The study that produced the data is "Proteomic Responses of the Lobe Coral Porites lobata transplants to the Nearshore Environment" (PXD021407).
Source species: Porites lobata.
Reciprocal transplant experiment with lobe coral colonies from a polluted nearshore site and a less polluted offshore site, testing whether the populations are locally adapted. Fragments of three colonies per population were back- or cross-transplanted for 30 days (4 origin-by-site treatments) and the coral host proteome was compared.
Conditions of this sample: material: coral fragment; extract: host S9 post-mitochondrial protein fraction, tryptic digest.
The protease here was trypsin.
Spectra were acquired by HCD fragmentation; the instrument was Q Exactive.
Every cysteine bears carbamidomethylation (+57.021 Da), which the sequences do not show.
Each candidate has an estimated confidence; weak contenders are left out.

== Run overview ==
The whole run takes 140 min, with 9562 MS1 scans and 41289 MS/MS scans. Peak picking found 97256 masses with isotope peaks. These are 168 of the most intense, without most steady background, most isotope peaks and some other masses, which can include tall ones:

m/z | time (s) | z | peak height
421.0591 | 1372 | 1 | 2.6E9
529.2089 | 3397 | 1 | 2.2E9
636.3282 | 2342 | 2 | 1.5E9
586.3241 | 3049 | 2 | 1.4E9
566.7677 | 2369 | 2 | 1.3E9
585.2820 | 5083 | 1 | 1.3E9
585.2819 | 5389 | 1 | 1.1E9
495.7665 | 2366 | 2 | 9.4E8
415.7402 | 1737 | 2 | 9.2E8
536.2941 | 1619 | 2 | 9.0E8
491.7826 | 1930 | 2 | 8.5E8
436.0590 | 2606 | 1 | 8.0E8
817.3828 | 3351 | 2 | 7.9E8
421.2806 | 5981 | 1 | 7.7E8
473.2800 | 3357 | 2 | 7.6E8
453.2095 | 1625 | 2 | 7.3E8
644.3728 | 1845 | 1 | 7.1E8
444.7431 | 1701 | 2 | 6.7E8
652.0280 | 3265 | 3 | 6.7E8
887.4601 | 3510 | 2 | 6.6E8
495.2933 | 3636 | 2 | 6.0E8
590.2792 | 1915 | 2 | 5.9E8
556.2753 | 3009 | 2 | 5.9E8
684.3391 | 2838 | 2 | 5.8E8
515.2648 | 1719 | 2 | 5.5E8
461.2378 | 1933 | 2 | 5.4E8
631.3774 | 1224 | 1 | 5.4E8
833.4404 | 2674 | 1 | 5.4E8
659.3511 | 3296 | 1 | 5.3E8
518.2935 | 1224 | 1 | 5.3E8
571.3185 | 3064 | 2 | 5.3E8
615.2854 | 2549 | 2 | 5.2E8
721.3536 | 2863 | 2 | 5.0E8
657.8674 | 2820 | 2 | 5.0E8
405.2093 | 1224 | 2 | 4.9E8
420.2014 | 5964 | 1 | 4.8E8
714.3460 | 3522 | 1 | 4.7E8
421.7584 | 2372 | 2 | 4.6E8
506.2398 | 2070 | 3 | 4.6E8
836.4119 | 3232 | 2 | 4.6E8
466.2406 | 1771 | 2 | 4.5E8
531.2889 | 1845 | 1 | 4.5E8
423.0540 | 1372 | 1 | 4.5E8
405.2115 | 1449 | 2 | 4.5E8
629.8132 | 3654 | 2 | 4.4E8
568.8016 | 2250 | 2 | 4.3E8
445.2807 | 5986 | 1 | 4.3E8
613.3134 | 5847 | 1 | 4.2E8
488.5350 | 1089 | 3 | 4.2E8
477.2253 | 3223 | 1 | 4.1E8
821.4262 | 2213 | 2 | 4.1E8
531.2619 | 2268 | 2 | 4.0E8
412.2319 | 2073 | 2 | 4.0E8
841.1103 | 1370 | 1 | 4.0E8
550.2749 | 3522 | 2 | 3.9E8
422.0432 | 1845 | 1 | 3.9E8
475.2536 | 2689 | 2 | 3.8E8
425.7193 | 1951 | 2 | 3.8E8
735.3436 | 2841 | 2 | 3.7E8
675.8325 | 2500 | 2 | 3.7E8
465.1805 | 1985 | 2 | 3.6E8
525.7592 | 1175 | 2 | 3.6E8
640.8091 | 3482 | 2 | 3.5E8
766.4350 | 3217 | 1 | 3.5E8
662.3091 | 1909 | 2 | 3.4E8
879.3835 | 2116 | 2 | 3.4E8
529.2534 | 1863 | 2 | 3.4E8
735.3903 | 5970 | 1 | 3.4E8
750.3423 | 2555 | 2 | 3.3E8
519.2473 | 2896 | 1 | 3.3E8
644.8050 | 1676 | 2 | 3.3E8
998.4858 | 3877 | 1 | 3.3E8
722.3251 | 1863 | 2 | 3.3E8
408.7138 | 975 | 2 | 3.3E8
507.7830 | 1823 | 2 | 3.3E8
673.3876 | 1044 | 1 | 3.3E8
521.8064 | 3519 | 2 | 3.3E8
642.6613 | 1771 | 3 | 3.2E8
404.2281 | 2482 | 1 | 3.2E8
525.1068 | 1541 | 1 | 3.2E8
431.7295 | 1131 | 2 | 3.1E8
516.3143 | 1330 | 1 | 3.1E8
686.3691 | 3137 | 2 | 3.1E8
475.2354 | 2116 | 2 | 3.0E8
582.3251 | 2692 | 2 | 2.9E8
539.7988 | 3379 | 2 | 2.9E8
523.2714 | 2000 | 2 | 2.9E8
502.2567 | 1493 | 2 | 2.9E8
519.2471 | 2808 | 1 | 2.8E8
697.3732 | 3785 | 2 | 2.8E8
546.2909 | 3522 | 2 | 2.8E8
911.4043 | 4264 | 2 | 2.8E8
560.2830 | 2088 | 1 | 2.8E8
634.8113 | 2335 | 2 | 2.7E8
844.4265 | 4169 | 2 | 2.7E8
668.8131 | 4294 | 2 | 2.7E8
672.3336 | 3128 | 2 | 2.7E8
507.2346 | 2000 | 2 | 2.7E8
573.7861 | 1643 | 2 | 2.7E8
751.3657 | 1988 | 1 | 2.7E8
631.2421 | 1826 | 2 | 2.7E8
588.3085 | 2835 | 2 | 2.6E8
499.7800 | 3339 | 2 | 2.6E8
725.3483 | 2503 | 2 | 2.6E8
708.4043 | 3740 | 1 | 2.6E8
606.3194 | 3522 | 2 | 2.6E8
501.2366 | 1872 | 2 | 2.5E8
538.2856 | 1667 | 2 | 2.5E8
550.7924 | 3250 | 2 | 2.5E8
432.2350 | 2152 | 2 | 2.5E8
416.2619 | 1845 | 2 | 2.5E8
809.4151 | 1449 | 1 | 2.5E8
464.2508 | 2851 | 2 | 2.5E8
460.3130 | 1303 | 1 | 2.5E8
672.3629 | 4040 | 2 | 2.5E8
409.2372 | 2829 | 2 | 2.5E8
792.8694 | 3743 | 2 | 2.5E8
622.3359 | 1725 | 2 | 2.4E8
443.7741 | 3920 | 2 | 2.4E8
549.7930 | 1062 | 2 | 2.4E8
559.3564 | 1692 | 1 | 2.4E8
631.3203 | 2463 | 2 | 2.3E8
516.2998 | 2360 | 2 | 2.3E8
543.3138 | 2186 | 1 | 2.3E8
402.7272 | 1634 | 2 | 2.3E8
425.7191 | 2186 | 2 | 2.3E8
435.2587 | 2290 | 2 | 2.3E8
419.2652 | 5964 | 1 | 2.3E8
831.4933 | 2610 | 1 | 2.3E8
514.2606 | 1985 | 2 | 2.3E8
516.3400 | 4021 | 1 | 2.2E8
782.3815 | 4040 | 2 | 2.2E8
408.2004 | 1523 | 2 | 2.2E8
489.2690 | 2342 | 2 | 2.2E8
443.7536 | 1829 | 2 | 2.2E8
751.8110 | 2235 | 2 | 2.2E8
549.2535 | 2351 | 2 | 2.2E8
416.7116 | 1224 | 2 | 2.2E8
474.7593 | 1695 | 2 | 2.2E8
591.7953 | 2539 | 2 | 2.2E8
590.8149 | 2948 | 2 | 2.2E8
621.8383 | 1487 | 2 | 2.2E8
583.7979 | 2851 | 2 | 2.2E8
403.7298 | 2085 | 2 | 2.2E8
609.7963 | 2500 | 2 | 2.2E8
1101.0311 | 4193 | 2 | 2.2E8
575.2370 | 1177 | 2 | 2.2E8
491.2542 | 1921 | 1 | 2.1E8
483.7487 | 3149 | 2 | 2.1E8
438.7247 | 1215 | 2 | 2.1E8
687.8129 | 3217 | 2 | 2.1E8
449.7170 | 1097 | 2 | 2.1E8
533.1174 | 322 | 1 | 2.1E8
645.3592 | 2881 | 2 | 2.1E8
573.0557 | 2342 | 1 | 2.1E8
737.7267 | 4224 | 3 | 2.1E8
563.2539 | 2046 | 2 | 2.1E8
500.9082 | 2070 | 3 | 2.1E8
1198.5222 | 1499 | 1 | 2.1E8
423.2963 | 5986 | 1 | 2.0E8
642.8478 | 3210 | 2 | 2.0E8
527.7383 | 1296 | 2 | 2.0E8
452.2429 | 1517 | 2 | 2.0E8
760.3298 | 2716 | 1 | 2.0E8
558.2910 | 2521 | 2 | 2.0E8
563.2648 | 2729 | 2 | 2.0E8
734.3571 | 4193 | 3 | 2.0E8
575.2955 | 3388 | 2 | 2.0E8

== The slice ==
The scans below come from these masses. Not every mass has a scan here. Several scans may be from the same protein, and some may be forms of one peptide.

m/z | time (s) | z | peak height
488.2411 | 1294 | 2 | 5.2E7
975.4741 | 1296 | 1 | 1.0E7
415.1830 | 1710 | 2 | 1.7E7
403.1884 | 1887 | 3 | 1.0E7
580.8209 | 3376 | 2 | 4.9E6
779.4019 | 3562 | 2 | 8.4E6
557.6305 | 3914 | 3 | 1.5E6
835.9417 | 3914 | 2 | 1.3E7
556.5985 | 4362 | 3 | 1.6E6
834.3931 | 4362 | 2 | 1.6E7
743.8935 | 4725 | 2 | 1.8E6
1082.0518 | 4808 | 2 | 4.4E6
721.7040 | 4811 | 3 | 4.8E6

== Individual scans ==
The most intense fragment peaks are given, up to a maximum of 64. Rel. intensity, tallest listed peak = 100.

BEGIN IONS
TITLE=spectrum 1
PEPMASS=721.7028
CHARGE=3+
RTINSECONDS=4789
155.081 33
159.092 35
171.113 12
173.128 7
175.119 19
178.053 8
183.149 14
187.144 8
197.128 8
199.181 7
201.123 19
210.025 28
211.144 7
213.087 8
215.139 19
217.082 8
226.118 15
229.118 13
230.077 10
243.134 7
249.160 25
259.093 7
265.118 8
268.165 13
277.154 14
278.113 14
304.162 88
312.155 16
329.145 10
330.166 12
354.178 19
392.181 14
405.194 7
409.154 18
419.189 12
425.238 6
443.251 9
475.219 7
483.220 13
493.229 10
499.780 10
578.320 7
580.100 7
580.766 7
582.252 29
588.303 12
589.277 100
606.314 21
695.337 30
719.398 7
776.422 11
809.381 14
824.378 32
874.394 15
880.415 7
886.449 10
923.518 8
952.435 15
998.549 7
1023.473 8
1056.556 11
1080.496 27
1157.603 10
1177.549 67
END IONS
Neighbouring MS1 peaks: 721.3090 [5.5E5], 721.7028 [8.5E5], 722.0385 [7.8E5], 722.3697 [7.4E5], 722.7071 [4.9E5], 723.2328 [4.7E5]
Matched peaks: y1 at 175.119; y2 at 304.162; y3 at 419.189; y4 at 582.252; y5 at 695.337; y6 at 824.378; y7 at 952.435; y8 at 1023.473; y9 at 1080.496; y10 at 1177.549; y10 2+ at 589.277; b2 at 277.154; b3 at 392.181; b4 at 493.229; b5 at 606.314; b6 at 719.398; b7 at 776.422; y10-NH3 2+ at 580.766; b4-H2O at 475.219; b5-H2O at 588.303; a2 at 249.160; a5 at 578.320; int. GP at 155.081; int. IG at 171.113; int. PL-CO at 183.149; int. TL-CO at 187.144; int. TL-H2O at 197.128; int. LD-CO at 201.123; int. PL at 211.144; int. TL at 215.139; int. DT at 217.082; int. PGA at 226.118; int. LD at 229.118; int. EI at 243.134; int. IGP at 268.165; int. LDT-H2O at 312.155; int. AQE at 329.145; int. LDT at 330.166; int. PGAQ at 354.178; int. LDTL at 443.251; int. PGAQE at 483.220
Best hit: YLDTLIGPLPGAQEIYDER
Probability correct: 99%
Protein: Peptidase S9 prolyl oligopeptidase catalytic domain-containing protein (PLOB_00029391, A0ABN8NVU3)

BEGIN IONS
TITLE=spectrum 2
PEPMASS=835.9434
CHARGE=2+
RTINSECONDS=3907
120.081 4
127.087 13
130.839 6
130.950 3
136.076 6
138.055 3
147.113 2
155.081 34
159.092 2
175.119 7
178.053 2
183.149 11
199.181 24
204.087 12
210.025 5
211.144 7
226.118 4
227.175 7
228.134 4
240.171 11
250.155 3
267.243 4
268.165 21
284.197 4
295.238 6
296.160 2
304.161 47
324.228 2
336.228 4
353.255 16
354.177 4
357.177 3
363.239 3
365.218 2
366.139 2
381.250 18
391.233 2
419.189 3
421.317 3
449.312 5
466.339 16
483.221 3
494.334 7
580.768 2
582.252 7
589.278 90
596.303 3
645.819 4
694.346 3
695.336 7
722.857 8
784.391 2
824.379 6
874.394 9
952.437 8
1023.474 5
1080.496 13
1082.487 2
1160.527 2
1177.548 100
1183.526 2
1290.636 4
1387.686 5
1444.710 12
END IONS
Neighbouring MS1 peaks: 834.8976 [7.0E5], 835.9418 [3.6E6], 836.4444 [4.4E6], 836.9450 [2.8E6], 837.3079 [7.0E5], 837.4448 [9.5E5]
Against scan 1, this peptide measures about 492.21 Da lighter. Recurring here: that scan's y4, y5, y6, y7, y8, y9, y10 and y10 2+.
Matched peaks: y1 at 175.119; y2 at 304.161; y3 at 419.189; y4 at 582.252; y5 at 695.336; y6 at 824.379; y7 at 952.437; y8 at 1023.474; y9 at 1080.496; y10 at 1177.548; y10 2+ at 589.278; y11 at 1290.636; y11 2+ at 645.819; y12 at 1387.686; y12 2+ at 694.346; y13 at 1444.710; y13 2+ at 722.857; b2 at 227.175; b3 at 284.197; b4 at 381.250; b5 at 494.334; y10-NH3 at 1160.527; y10-NH3 2+ at 580.768; b4-H2O at 363.239; a2 at 199.181; a4 at 353.255; a5 at 466.339; int. GP-CO at 127.087; int. GP at 155.081; int. PL-CO at 183.149; int. PL at 211.144; int. PGA at 226.118; int. IGP at 268.165; int. PGAQ at 354.177; int. GPLP at 365.218; int. PGAQE at 483.221; int. PGAQEI at 596.303; immonium Y at 136.076
Best hit: LIGPLPGAQEIYDER
Probability correct: 99%
Protein: Peptidase S9 prolyl oligopeptidase catalytic domain-containing protein (PLOB_00029391, A0ABN8NVU3)

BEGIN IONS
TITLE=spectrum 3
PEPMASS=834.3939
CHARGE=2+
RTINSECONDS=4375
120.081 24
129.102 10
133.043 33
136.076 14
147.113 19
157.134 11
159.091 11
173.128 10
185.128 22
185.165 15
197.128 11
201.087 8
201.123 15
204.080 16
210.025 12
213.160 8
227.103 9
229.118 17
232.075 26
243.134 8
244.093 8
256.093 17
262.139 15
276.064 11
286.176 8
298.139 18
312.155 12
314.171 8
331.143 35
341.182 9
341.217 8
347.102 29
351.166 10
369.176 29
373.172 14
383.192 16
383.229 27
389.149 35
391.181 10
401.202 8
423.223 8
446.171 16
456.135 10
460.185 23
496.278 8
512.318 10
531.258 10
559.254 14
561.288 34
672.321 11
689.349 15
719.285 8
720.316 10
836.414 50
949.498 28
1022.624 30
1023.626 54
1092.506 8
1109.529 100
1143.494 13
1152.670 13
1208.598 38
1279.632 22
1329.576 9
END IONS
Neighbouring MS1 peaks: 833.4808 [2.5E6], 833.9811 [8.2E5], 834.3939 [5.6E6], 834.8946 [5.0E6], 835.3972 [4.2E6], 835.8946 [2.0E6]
Matched peaks: y1 at 147.113; y2 at 262.139; y3 at 391.181; y5 at 561.288; y6 at 689.349; y7 at 836.414; y8 at 949.498; y9 at 1109.529; y10 at 1208.598; y11 at 1279.632; b2 at 229.118; b3 at 389.149; b4 at 460.185; b5 at 559.254; b6 at 719.285; y1-H2O at 129.102; y3-H2O at 373.172; y6-NH3 at 672.321; y9-NH3 at 1092.506; a2 at 201.123; a5 at 531.258; int. CA-CO at 204.080; int. CA at 232.075; int. LE at 243.134; int. DC at 276.064; int. CAV at 331.143; int. DCA at 347.102; int. DCAV at 446.171; immonium F at 120.081; immonium C(cam) at 133.043
Best hit: LDCAVCIFQGLEDK
Probability correct: 99%
Protein: Peptidase S9 prolyl oligopeptidase catalytic domain-containing protein (PLOB_00029391, A0ABN8NVU3)

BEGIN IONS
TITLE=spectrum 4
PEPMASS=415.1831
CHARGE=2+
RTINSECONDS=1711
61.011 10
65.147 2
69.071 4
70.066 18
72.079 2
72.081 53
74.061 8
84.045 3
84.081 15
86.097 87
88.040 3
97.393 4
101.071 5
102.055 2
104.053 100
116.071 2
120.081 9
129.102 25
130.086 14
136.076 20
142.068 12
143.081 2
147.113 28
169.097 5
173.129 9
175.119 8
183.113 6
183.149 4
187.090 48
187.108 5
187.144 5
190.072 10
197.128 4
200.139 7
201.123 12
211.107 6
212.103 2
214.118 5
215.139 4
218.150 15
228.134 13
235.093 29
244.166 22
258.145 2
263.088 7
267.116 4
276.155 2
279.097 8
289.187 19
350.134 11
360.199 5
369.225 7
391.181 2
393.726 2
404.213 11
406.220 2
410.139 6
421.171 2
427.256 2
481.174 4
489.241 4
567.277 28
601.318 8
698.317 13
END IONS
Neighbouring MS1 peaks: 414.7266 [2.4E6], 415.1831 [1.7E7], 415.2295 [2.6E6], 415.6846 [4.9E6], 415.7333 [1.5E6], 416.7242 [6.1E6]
Matched peaks: y1 at 147.113; y2 at 218.150; y3 at 289.187; y4 at 404.213; y5 at 567.277; y6 at 698.317; b2 at 263.088; y1-H2O at 129.102; y1-NH3 at 130.086; y2-H2O at 200.139; y2-NH3 at 201.123; a2 at 235.093; int. YDA at 350.134; int. MYD at 410.139; int. YDAA at 421.171; int. MYDA at 481.174; immonium K-NH3 at 84.081; immonium D at 88.040; immonium M at 104.053; immonium Y at 136.076
Best hit: MMYDAAK
Probability correct: 99%
Protein: Peptidase S9 prolyl oligopeptidase catalytic domain-containing protein (PLOB_00029391, A0ABN8NVU3)

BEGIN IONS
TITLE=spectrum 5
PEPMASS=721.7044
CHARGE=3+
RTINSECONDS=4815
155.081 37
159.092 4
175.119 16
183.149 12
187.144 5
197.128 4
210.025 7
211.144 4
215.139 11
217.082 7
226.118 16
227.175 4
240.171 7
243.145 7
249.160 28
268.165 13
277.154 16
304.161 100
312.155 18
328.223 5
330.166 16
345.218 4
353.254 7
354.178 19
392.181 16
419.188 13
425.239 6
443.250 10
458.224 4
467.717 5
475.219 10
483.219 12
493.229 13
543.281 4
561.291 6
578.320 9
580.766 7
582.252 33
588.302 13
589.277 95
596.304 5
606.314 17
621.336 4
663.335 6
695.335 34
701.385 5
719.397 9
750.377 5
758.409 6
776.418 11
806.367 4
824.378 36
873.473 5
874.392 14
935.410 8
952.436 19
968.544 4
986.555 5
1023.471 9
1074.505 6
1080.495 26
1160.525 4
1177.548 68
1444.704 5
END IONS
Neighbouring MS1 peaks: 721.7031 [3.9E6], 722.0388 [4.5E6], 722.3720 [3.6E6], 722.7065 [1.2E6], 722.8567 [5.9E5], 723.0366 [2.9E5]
Same precursor as scan 1 and at about the same time. Shared peaks include scan 1's y4, y5, y6, y7, y8, y9, y10 and y10 2+.
Matched peaks: y1 at 175.119; y2 at 304.161; y3 at 419.188; y4 at 582.252; y5 at 695.335; y6 at 824.378; y7 at 952.436; y8 at 1023.471; y9 at 1080.495; y10 at 1177.548; y10 2+ at 589.277; y13 at 1444.704; b2 at 277.154; b3 at 392.181; b4 at 493.229; b5 at 606.314; b6 at 719.397; b7 at 776.418; b8 at 873.473; b9 at 986.555; y6-H2O at 806.367; y7-NH3 at 935.410; y7-H2O 2+ at 467.717; y10-NH3 at 1160.525; y10-NH3 2+ at 580.766; b4-H2O at 475.219; b5-H2O at 588.302; b6-H2O at 701.385; b7-H2O at 758.409; b9-H2O at 968.544; a2 at 249.160; a5 at 578.320; int. GP at 155.081; int. PL-CO at 183.149; int. TL-CO at 187.144; int. TL-H2O at 197.128; int. PL at 211.144; int. TL at 215.139; int. DT at 217.082; int. PGA at 226.118; int. LI at 227.175; int. IGP at 268.165; int. LDT-H2O at 312.155; int. TLI at 328.223; int. LDT at 330.166; int. PGAQ at 354.178; int. LDTL at 443.250; int. PGAQE at 483.219; int. PGAQEI at 596.304
Best hit: YLDTLIGPLPGAQEIYDER
Probability correct: 99%
Protein: Peptidase S9 prolyl oligopeptidase catalytic domain-containing protein (PLOB_00029391, A0ABN8NVU3)

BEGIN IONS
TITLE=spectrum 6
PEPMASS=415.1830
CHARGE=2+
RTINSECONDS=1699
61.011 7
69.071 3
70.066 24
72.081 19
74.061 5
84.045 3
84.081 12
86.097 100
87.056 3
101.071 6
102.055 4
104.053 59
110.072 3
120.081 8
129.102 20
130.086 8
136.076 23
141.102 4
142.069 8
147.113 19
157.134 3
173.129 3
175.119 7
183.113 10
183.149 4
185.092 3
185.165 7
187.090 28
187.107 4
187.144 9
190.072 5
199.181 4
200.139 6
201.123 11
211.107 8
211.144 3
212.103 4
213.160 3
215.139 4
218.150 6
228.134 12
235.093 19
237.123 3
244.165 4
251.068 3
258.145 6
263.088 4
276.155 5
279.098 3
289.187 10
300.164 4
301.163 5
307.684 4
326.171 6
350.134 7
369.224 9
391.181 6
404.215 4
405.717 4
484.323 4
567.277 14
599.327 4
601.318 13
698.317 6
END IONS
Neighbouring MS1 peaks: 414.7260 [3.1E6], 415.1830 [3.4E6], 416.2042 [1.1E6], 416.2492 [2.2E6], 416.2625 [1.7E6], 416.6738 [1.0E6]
The same precursor as scan 4 and at about the same time. Shared peaks include that scan's b2, y1, y2, y3, y4, y5 and y6.
Matched peaks: y1 at 147.113; y2 at 218.150; y3 at 289.187; y4 at 404.215; y5 at 567.277; y6 at 698.317; b2 at 263.088; y1-H2O at 129.102; y1-NH3 at 130.086; y2-H2O at 200.139; y2-NH3 at 201.123; a2 at 235.093; int. YDA at 350.134; immonium K-NH3 at 84.081; immonium M at 104.053; immonium Y at 136.076
Best hit: MMYDAAK
Probability correct: 99%
Protein: Peptidase S9 prolyl oligopeptidase catalytic domain-containing protein (PLOB_00029391, A0ABN8NVU3)

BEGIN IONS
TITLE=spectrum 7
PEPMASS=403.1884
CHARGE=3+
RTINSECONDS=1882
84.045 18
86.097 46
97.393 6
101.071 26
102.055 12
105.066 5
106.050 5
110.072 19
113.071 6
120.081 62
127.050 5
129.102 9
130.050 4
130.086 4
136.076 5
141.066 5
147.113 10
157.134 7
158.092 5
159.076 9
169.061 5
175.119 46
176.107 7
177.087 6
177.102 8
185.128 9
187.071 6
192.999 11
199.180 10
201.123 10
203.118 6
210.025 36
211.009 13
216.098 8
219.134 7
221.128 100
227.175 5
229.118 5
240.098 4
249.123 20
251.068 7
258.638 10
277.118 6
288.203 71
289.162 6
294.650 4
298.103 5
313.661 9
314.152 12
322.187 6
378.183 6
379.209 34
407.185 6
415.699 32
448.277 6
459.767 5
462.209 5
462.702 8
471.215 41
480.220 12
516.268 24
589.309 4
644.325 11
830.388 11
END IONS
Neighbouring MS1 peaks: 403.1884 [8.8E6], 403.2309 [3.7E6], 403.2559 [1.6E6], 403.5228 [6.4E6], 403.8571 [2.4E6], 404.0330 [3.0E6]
Matched peaks: y1 at 175.119; y2 at 322.187; y3 at 379.209; y4 at 516.268; y4 2+ at 258.638; y5 at 644.325; y7 at 830.388; y7 2+ at 415.699; y8 2+ at 480.220; b2 at 249.123; y1-NH3 at 158.092; y5-NH3 2+ at 314.152; y6-H2O 2+ at 378.183; y7-NH3 2+ at 407.185; y8-H2O 2+ at 471.215; a2 at 221.128; int. EG-CO at 159.076; int. EG-H2O at 169.061; int. EG at 187.071; int. FE at 277.118; immonium E-H2O at 84.045; immonium Q at 101.071; immonium E at 102.055; immonium H at 110.072; immonium F at 120.081
Best hit: TFEGEQHGFR
Probability correct: 99%
Protein: Peptidase S9 prolyl oligopeptidase catalytic domain-containing protein (PLOB_00029391, A0ABN8NVU3)

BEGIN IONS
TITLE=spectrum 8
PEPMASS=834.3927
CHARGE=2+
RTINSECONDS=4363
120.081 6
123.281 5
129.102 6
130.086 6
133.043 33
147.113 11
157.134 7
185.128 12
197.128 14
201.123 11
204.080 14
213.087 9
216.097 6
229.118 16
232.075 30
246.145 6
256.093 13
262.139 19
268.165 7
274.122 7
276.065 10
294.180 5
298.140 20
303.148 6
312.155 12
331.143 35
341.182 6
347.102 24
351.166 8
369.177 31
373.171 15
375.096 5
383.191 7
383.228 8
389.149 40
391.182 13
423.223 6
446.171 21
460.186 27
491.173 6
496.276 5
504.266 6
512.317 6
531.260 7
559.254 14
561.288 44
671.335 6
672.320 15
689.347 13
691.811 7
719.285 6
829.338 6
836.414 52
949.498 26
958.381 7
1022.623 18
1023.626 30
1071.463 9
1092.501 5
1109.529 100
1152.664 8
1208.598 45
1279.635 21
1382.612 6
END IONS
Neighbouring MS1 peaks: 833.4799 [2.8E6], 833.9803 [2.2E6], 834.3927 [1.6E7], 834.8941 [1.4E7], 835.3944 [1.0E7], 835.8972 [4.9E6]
Same precursor as scan 3 and at about the same time. The peaks in common include scan 3's y3, y5, y6, y7, y8, y9, y10 and y11.
Matched peaks: y1 at 147.113; y2 at 262.139; y3 at 391.182; y4 at 504.266; y5 at 561.288; y6 at 689.347; y7 at 836.414; y8 at 949.498; y9 at 1109.529; y10 at 1208.598; y11 at 1279.635; b2 at 229.118; b3 at 389.149; b4 at 460.186; b5 at 559.254; b6 at 719.285; y1-H2O at 129.102; y1-NH3 at 130.086; y3-H2O at 373.171; y6-H2O at 671.335; y6-NH3 at 672.320; y9-NH3 at 1092.501; a2 at 201.123; a5 at 531.260; int. CA-CO at 204.080; int. CA at 232.075; int. CI at 274.122; int. DC at 276.065; int. CAV at 331.143; int. DCA at 347.102; int. DCAV at 446.171; int. CAVC at 491.173; immonium F at 120.081; immonium C(cam) at 133.043
Best hit: LDCAVCIFQGLEDK
Probability correct: 99%
Protein: Peptidase S9 prolyl oligopeptidase catalytic domain-containing protein (PLOB_00029391, A0ABN8NVU3)

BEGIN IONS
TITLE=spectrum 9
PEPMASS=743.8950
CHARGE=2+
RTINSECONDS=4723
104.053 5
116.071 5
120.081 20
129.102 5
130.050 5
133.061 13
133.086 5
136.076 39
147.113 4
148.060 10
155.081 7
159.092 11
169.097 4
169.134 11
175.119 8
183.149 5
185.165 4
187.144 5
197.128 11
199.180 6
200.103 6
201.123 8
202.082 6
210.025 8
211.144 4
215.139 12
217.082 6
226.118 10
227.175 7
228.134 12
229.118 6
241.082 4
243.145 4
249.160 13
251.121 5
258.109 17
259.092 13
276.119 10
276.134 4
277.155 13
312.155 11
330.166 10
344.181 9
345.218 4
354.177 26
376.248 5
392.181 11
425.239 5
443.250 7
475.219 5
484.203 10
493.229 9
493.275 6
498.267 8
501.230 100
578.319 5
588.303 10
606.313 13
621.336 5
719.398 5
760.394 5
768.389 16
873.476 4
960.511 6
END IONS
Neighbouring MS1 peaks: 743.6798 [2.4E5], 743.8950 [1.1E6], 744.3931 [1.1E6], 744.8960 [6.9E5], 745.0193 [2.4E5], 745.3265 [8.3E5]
Relative to scan 1, the neutral mass is about 676.31 Da lighter. Recurring here: scan 1's b2, b3, b4, b5 and b6. Moved by the same mass: that scan's y7 to 276.119 (y2 here), y10 to 501.230 (y5 here).
Matched peaks: y1 at 148.060; y2 at 276.119; y5 at 501.230; y8 at 768.389; b2 at 277.155; b3 at 392.181; b4 at 493.229; b5 at 606.313; b6 at 719.398; b8 at 873.476; y1-H2O at 130.050; y2-H2O at 258.109; y2-NH3 at 259.092; y5-NH3 at 484.203; b4-H2O at 475.219; b5-H2O at 588.303; a2 at 249.160; a5 at 578.319; int. GP at 155.081; int. PL-CO at 183.149; int. TL-CO at 187.144; int. TL-H2O at 197.128; int. LI-CO at 199.180; int. AQ at 200.103; int. LD-CO at 201.123; int. PL at 211.144; int. TL at 215.139; int. DT at 217.082; int. PGA at 226.118; int. LI at 227.175; int. LD at 229.118; int. LDT-H2O at 312.155; int. LDT at 330.166; int. PGAQ at 354.177; int. LDTL at 443.250; immonium Y at 136.076
Best hit: YLDTLIGPLPGAQE
Probability correct: 99%
Protein: Peptidase S9 prolyl oligopeptidase catalytic domain-containing protein (PLOB_00029391, A0ABN8NVU3)

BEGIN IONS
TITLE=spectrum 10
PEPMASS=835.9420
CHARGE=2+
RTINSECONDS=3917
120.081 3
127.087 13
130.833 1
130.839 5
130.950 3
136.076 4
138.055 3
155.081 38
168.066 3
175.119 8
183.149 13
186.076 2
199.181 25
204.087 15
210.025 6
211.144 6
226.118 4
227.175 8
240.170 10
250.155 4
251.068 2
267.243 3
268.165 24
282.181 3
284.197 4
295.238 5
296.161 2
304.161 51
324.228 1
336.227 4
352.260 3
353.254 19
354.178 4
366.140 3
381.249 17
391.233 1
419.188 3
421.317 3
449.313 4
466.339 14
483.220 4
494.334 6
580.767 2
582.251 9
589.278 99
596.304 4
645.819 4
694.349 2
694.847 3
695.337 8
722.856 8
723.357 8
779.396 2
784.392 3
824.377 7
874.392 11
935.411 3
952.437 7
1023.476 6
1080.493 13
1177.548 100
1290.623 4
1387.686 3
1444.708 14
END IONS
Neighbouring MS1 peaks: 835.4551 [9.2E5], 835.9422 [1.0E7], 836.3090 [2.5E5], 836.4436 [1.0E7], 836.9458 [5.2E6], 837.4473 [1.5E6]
The same precursor as scan 2 and at about the same time. The peaks in common include that scan's y10, y10 2+, y11, y11 2+, y12, y12 2+, y13 and y13 2+.
Matched peaks: y1 at 175.119; y2 at 304.161; y3 at 419.188; y4 at 582.251; y5 at 695.337; y6 at 824.377; y7 at 952.437; y8 at 1023.476; y9 at 1080.493; y10 at 1177.548; y10 2+ at 589.278; y11 at 1290.623; y11 2+ at 645.819; y12 at 1387.686; y12 2+ at 694.349; y13 at 1444.708; y13 2+ at 722.856; y14 2+ at 779.396; b2 at 227.175; b3 at 284.197; b4 at 381.249; b5 at 494.334; y7-NH3 at 935.411; y10-NH3 2+ at 580.767; a2 at 199.181; a4 at 353.254; a5 at 466.339; int. GP-CO at 127.087; int. GP at 155.081; int. PL-CO at 183.149; int. PL at 211.144; int. PGA at 226.118; int. IGP at 268.165; int. PGAQ at 354.178; int. PGAQE at 483.220; int. PGAQEI at 596.304; immonium Y at 136.076; y12 2+ M+1 at 694.847; y13 2+ M+1 at 723.357
Best hit: LIGPLPGAQEIYDER
Probability correct: 99%
Protein: Peptidase S9 prolyl oligopeptidase catalytic domain-containing protein (PLOB_00029391, A0ABN8NVU3)

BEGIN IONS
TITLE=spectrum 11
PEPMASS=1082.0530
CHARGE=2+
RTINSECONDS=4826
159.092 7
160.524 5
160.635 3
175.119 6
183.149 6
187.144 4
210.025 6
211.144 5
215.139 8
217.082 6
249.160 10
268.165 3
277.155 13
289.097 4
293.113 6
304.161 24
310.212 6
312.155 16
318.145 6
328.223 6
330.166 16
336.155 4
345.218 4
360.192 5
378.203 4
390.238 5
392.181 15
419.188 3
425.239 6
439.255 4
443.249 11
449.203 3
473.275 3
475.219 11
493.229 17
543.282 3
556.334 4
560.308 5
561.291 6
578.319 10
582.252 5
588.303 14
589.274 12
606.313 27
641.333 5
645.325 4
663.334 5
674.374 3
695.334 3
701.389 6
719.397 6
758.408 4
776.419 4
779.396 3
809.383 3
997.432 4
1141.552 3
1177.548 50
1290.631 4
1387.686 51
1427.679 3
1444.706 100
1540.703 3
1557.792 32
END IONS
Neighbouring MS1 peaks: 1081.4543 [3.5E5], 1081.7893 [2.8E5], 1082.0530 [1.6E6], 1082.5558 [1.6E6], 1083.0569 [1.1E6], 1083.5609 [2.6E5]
Same neutral mass as scan 5, in a different charge state and at about the same time. Shared peaks include scan 5's y1, y2, y3, y4, y5, y10, y10 2+ and y13.
Matched peaks: y1 at 175.119; y2 at 304.161; y3 at 419.188; y4 at 582.252; y5 at 695.334; y10 at 1177.548; y10 2+ at 589.274; y11 at 1290.631; y12 at 1387.686; y13 at 1444.706; y14 at 1557.792; y14 2+ at 779.396; b2 at 277.155; b3 at 392.181; b4 at 493.229; b5 at 606.313; b6 at 719.397; b7 at 776.419; y13-NH3 at 1427.679; b4-H2O at 475.219; b5-H2O at 588.303; b6-H2O at 701.389; b7-H2O at 758.408; a2 at 249.160; a5 at 578.319; int. PL-CO at 183.149; int. TL-CO at 187.144; int. PL at 211.144; int. TL at 215.139; int. DT at 217.082; int. IGP at 268.165; int. TLI-H2O at 310.212; int. LDT-H2O at 312.155; int. TLI at 328.223; int. LDT at 330.166; int. LDTL at 443.249
Best hit: YLDTLIGPLPGAQEIYDER
Probability correct: 99%
Protein: Peptidase S9 prolyl oligopeptidase catalytic domain-containing protein (PLOB_00029391, A0ABN8NVU3)

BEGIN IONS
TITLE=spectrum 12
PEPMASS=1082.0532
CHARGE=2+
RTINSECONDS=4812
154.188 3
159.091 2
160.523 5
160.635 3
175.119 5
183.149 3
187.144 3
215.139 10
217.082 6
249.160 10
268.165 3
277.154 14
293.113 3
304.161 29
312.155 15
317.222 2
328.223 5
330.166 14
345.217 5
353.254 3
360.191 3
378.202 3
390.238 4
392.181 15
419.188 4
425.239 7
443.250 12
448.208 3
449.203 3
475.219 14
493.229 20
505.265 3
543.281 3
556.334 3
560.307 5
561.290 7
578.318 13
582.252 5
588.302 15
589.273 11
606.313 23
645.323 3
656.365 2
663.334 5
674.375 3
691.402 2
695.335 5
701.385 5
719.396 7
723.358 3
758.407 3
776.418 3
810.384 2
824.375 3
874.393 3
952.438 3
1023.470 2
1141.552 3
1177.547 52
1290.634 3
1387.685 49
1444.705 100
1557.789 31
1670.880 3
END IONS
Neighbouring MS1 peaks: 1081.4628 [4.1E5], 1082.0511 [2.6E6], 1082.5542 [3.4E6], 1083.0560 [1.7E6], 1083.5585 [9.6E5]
Same precursor as scan 11 and at about the same time. Shared peaks include that scan's y4, y5, y10, y10 2+, y11, y12, y13 and y14.
Matched peaks: y1 at 175.119; y2 at 304.161; y3 at 419.188; y4 at 582.252; y5 at 695.335; y6 at 824.375; y7 at 952.438; y8 at 1023.470; y10 at 1177.547; y10 2+ at 589.273; y11 at 1290.634; y12 at 1387.685; y13 at 1444.705; y14 at 1557.789; y15 at 1670.880; b2 at 277.154; b3 at 392.181; b4 at 493.229; b5 at 606.313; b6 at 719.396; b7 at 776.418; b4-H2O at 475.219; b5-H2O at 588.302; b6-H2O at 701.385; b7-H2O at 758.407; a2 at 249.160; a5 at 578.318; a6 at 691.402; int. TL-CO at 187.144; int. TL at 215.139; int. DT at 217.082; int. IGP at 268.165; int. LDT-H2O at 312.155; int. TLI at 328.223; int. LDT at 330.166; int. LDTL at 443.250
Best hit: YLDTLIGPLPGAQEIYDER
Probability correct: 99%
Protein: Peptidase S9 prolyl oligopeptidase catalytic domain-containing protein (PLOB_00029391, A0ABN8NVU3)

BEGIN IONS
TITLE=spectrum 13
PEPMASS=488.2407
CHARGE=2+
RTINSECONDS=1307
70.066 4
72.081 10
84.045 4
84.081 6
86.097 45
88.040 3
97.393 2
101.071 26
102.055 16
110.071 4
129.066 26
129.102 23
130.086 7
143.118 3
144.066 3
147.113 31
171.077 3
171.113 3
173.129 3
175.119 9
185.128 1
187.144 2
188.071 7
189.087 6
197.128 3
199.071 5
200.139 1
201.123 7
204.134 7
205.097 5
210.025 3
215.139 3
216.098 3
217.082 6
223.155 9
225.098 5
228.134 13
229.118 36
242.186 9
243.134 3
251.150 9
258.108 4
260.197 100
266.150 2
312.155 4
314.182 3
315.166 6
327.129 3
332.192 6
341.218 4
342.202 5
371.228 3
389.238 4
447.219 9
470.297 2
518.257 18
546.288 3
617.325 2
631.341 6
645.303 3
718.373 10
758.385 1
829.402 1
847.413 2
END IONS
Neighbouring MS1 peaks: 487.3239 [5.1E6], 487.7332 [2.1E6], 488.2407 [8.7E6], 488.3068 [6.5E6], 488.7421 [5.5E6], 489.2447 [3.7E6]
Matched peaks: y1 at 147.113; y2 at 204.134; y3 at 332.192; y4 at 447.219; y5 at 518.257; y6 at 631.341; y7 at 718.373; y8 at 847.413; b2 at 129.066; b3 at 258.108; y1-H2O at 129.102; y1-NH3 at 130.086; y3-H2O at 314.182; y3-NH3 at 315.166; y8-H2O at 829.402; b4-H2O at 327.129; a2 at 101.071; immonium E-H2O at 84.045; immonium K-NH3 at 84.081; immonium L/I at 86.097; immonium D at 88.040; immonium E at 102.055
Best hit: GAESLADQGK
Probability correct: 99%
Protein: Peptidase S9 prolyl oligopeptidase catalytic domain-containing protein (PLOB_00029391, A0ABN8NVU3)

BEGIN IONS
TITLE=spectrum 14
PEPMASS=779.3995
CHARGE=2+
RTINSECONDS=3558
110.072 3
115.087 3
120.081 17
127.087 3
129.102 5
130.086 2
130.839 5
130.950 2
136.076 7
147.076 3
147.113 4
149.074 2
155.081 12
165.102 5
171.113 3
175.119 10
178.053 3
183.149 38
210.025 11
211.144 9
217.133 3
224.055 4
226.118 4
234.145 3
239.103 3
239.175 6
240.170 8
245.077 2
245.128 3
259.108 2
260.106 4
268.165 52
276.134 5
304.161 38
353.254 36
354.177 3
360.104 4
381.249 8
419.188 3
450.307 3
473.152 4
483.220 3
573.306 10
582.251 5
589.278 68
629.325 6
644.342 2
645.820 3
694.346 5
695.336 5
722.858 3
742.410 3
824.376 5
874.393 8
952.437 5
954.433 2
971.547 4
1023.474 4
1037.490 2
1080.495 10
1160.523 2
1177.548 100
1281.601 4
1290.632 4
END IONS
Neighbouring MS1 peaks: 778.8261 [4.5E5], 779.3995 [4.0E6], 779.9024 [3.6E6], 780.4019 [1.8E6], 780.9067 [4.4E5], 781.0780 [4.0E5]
Relative to scan 10, this peptide measures about 113.09 Da lighter. The peaks in common include scan 10's y8, y9, y10, y10 2+, y11, y11 2+, y12 2+ and y13 2+. Moved by the same mass: scan 10's b3 to 171.113 (b2 here), b4 to 268.165 (b3 here), b5 to 381.249 (b4 here).
Matched peaks: y1 at 175.119; y2 at 304.161; y3 at 419.188; y4 at 582.251; y5 at 695.336; y6 at 824.376; y7 at 952.437; y8 at 1023.474; y9 at 1080.495; y10 at 1177.548; y10 2+ at 589.278; y11 at 1290.632; y11 2+ at 645.820; y12 2+ at 694.346; y13 2+ at 722.858; b2 at 171.113; b3 at 268.165; b4 at 381.249; y10-NH3 at 1160.523; a3 at 240.170; a4 at 353.254; int. GP-CO at 127.087; int. GP at 155.081; int. PL-CO at 183.149; int. PL at 211.144; int. PGA at 226.118; int. DE at 245.077; int. PGAQ at 354.177; int. PGAQE at 483.220; immonium Y at 136.076
Best hit: IGPLPGAQEIYDER
Probability correct: 99%
Protein: Peptidase S9 prolyl oligopeptidase catalytic domain-containing protein (PLOB_00029391, A0ABN8NVU3)

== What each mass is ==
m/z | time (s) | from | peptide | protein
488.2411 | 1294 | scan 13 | GAESLADQGK | Peptidase S9 prolyl oligopeptidase catalytic domain-containing protein (A0ABN8NVU3)
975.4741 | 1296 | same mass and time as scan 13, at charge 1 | GAESLADQGK | Peptidase S9 prolyl oligopeptidase catalytic domain-containing protein (A0ABN8NVU3)
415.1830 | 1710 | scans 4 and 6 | MMYDAAK | Peptidase S9 prolyl oligopeptidase catalytic domain-containing protein (A0ABN8NVU3)
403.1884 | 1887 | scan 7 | TFEGEQHGFR | Peptidase S9 prolyl oligopeptidase catalytic domain-containing protein (A0ABN8NVU3)
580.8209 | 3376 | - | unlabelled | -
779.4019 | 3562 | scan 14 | IGPLPGAQEIYDER | Peptidase S9 prolyl oligopeptidase catalytic domain-containing protein (A0ABN8NVU3)
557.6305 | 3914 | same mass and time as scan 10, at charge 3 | LIGPLPGAQEIYDER | Peptidase S9 prolyl oligopeptidase catalytic domain-containing protein (A0ABN8NVU3)
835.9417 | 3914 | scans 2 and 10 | LIGPLPGAQEIYDER | Peptidase S9 prolyl oligopeptidase catalytic domain-containing protein (A0ABN8NVU3)
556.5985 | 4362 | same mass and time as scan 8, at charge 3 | LDCAVCIFQGLEDK | Peptidase S9 prolyl oligopeptidase catalytic domain-containing protein (A0ABN8NVU3)
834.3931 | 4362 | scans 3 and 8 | LDCAVCIFQGLEDK | Peptidase S9 prolyl oligopeptidase catalytic domain-containing protein (A0ABN8NVU3)
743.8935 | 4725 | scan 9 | YLDTLIGPLPGAQE | Peptidase S9 prolyl oligopeptidase catalytic domain-containing protein (A0ABN8NVU3)
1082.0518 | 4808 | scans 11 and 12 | YLDTLIGPLPGAQEIYDER | Peptidase S9 prolyl oligopeptidase catalytic domain-containing protein (A0ABN8NVU3)
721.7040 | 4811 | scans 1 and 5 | YLDTLIGPLPGAQEIYDER | Peptidase S9 prolyl oligopeptidase catalytic domain-containing protein (A0ABN8NVU3)

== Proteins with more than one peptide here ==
- Scans 1, 2, 3, 4, 5, 6, 7, 8, 9, 10, 11, 12, 13 and 14: 8 peptides of Peptidase S9 prolyl oligopeptidase catalytic domain-containing protein (PLOB_00029391, A0ABN8NVU3). These scans cover residues 484-493, 548-566, 575-588, 597-603 and 613-622 of its 662 residues.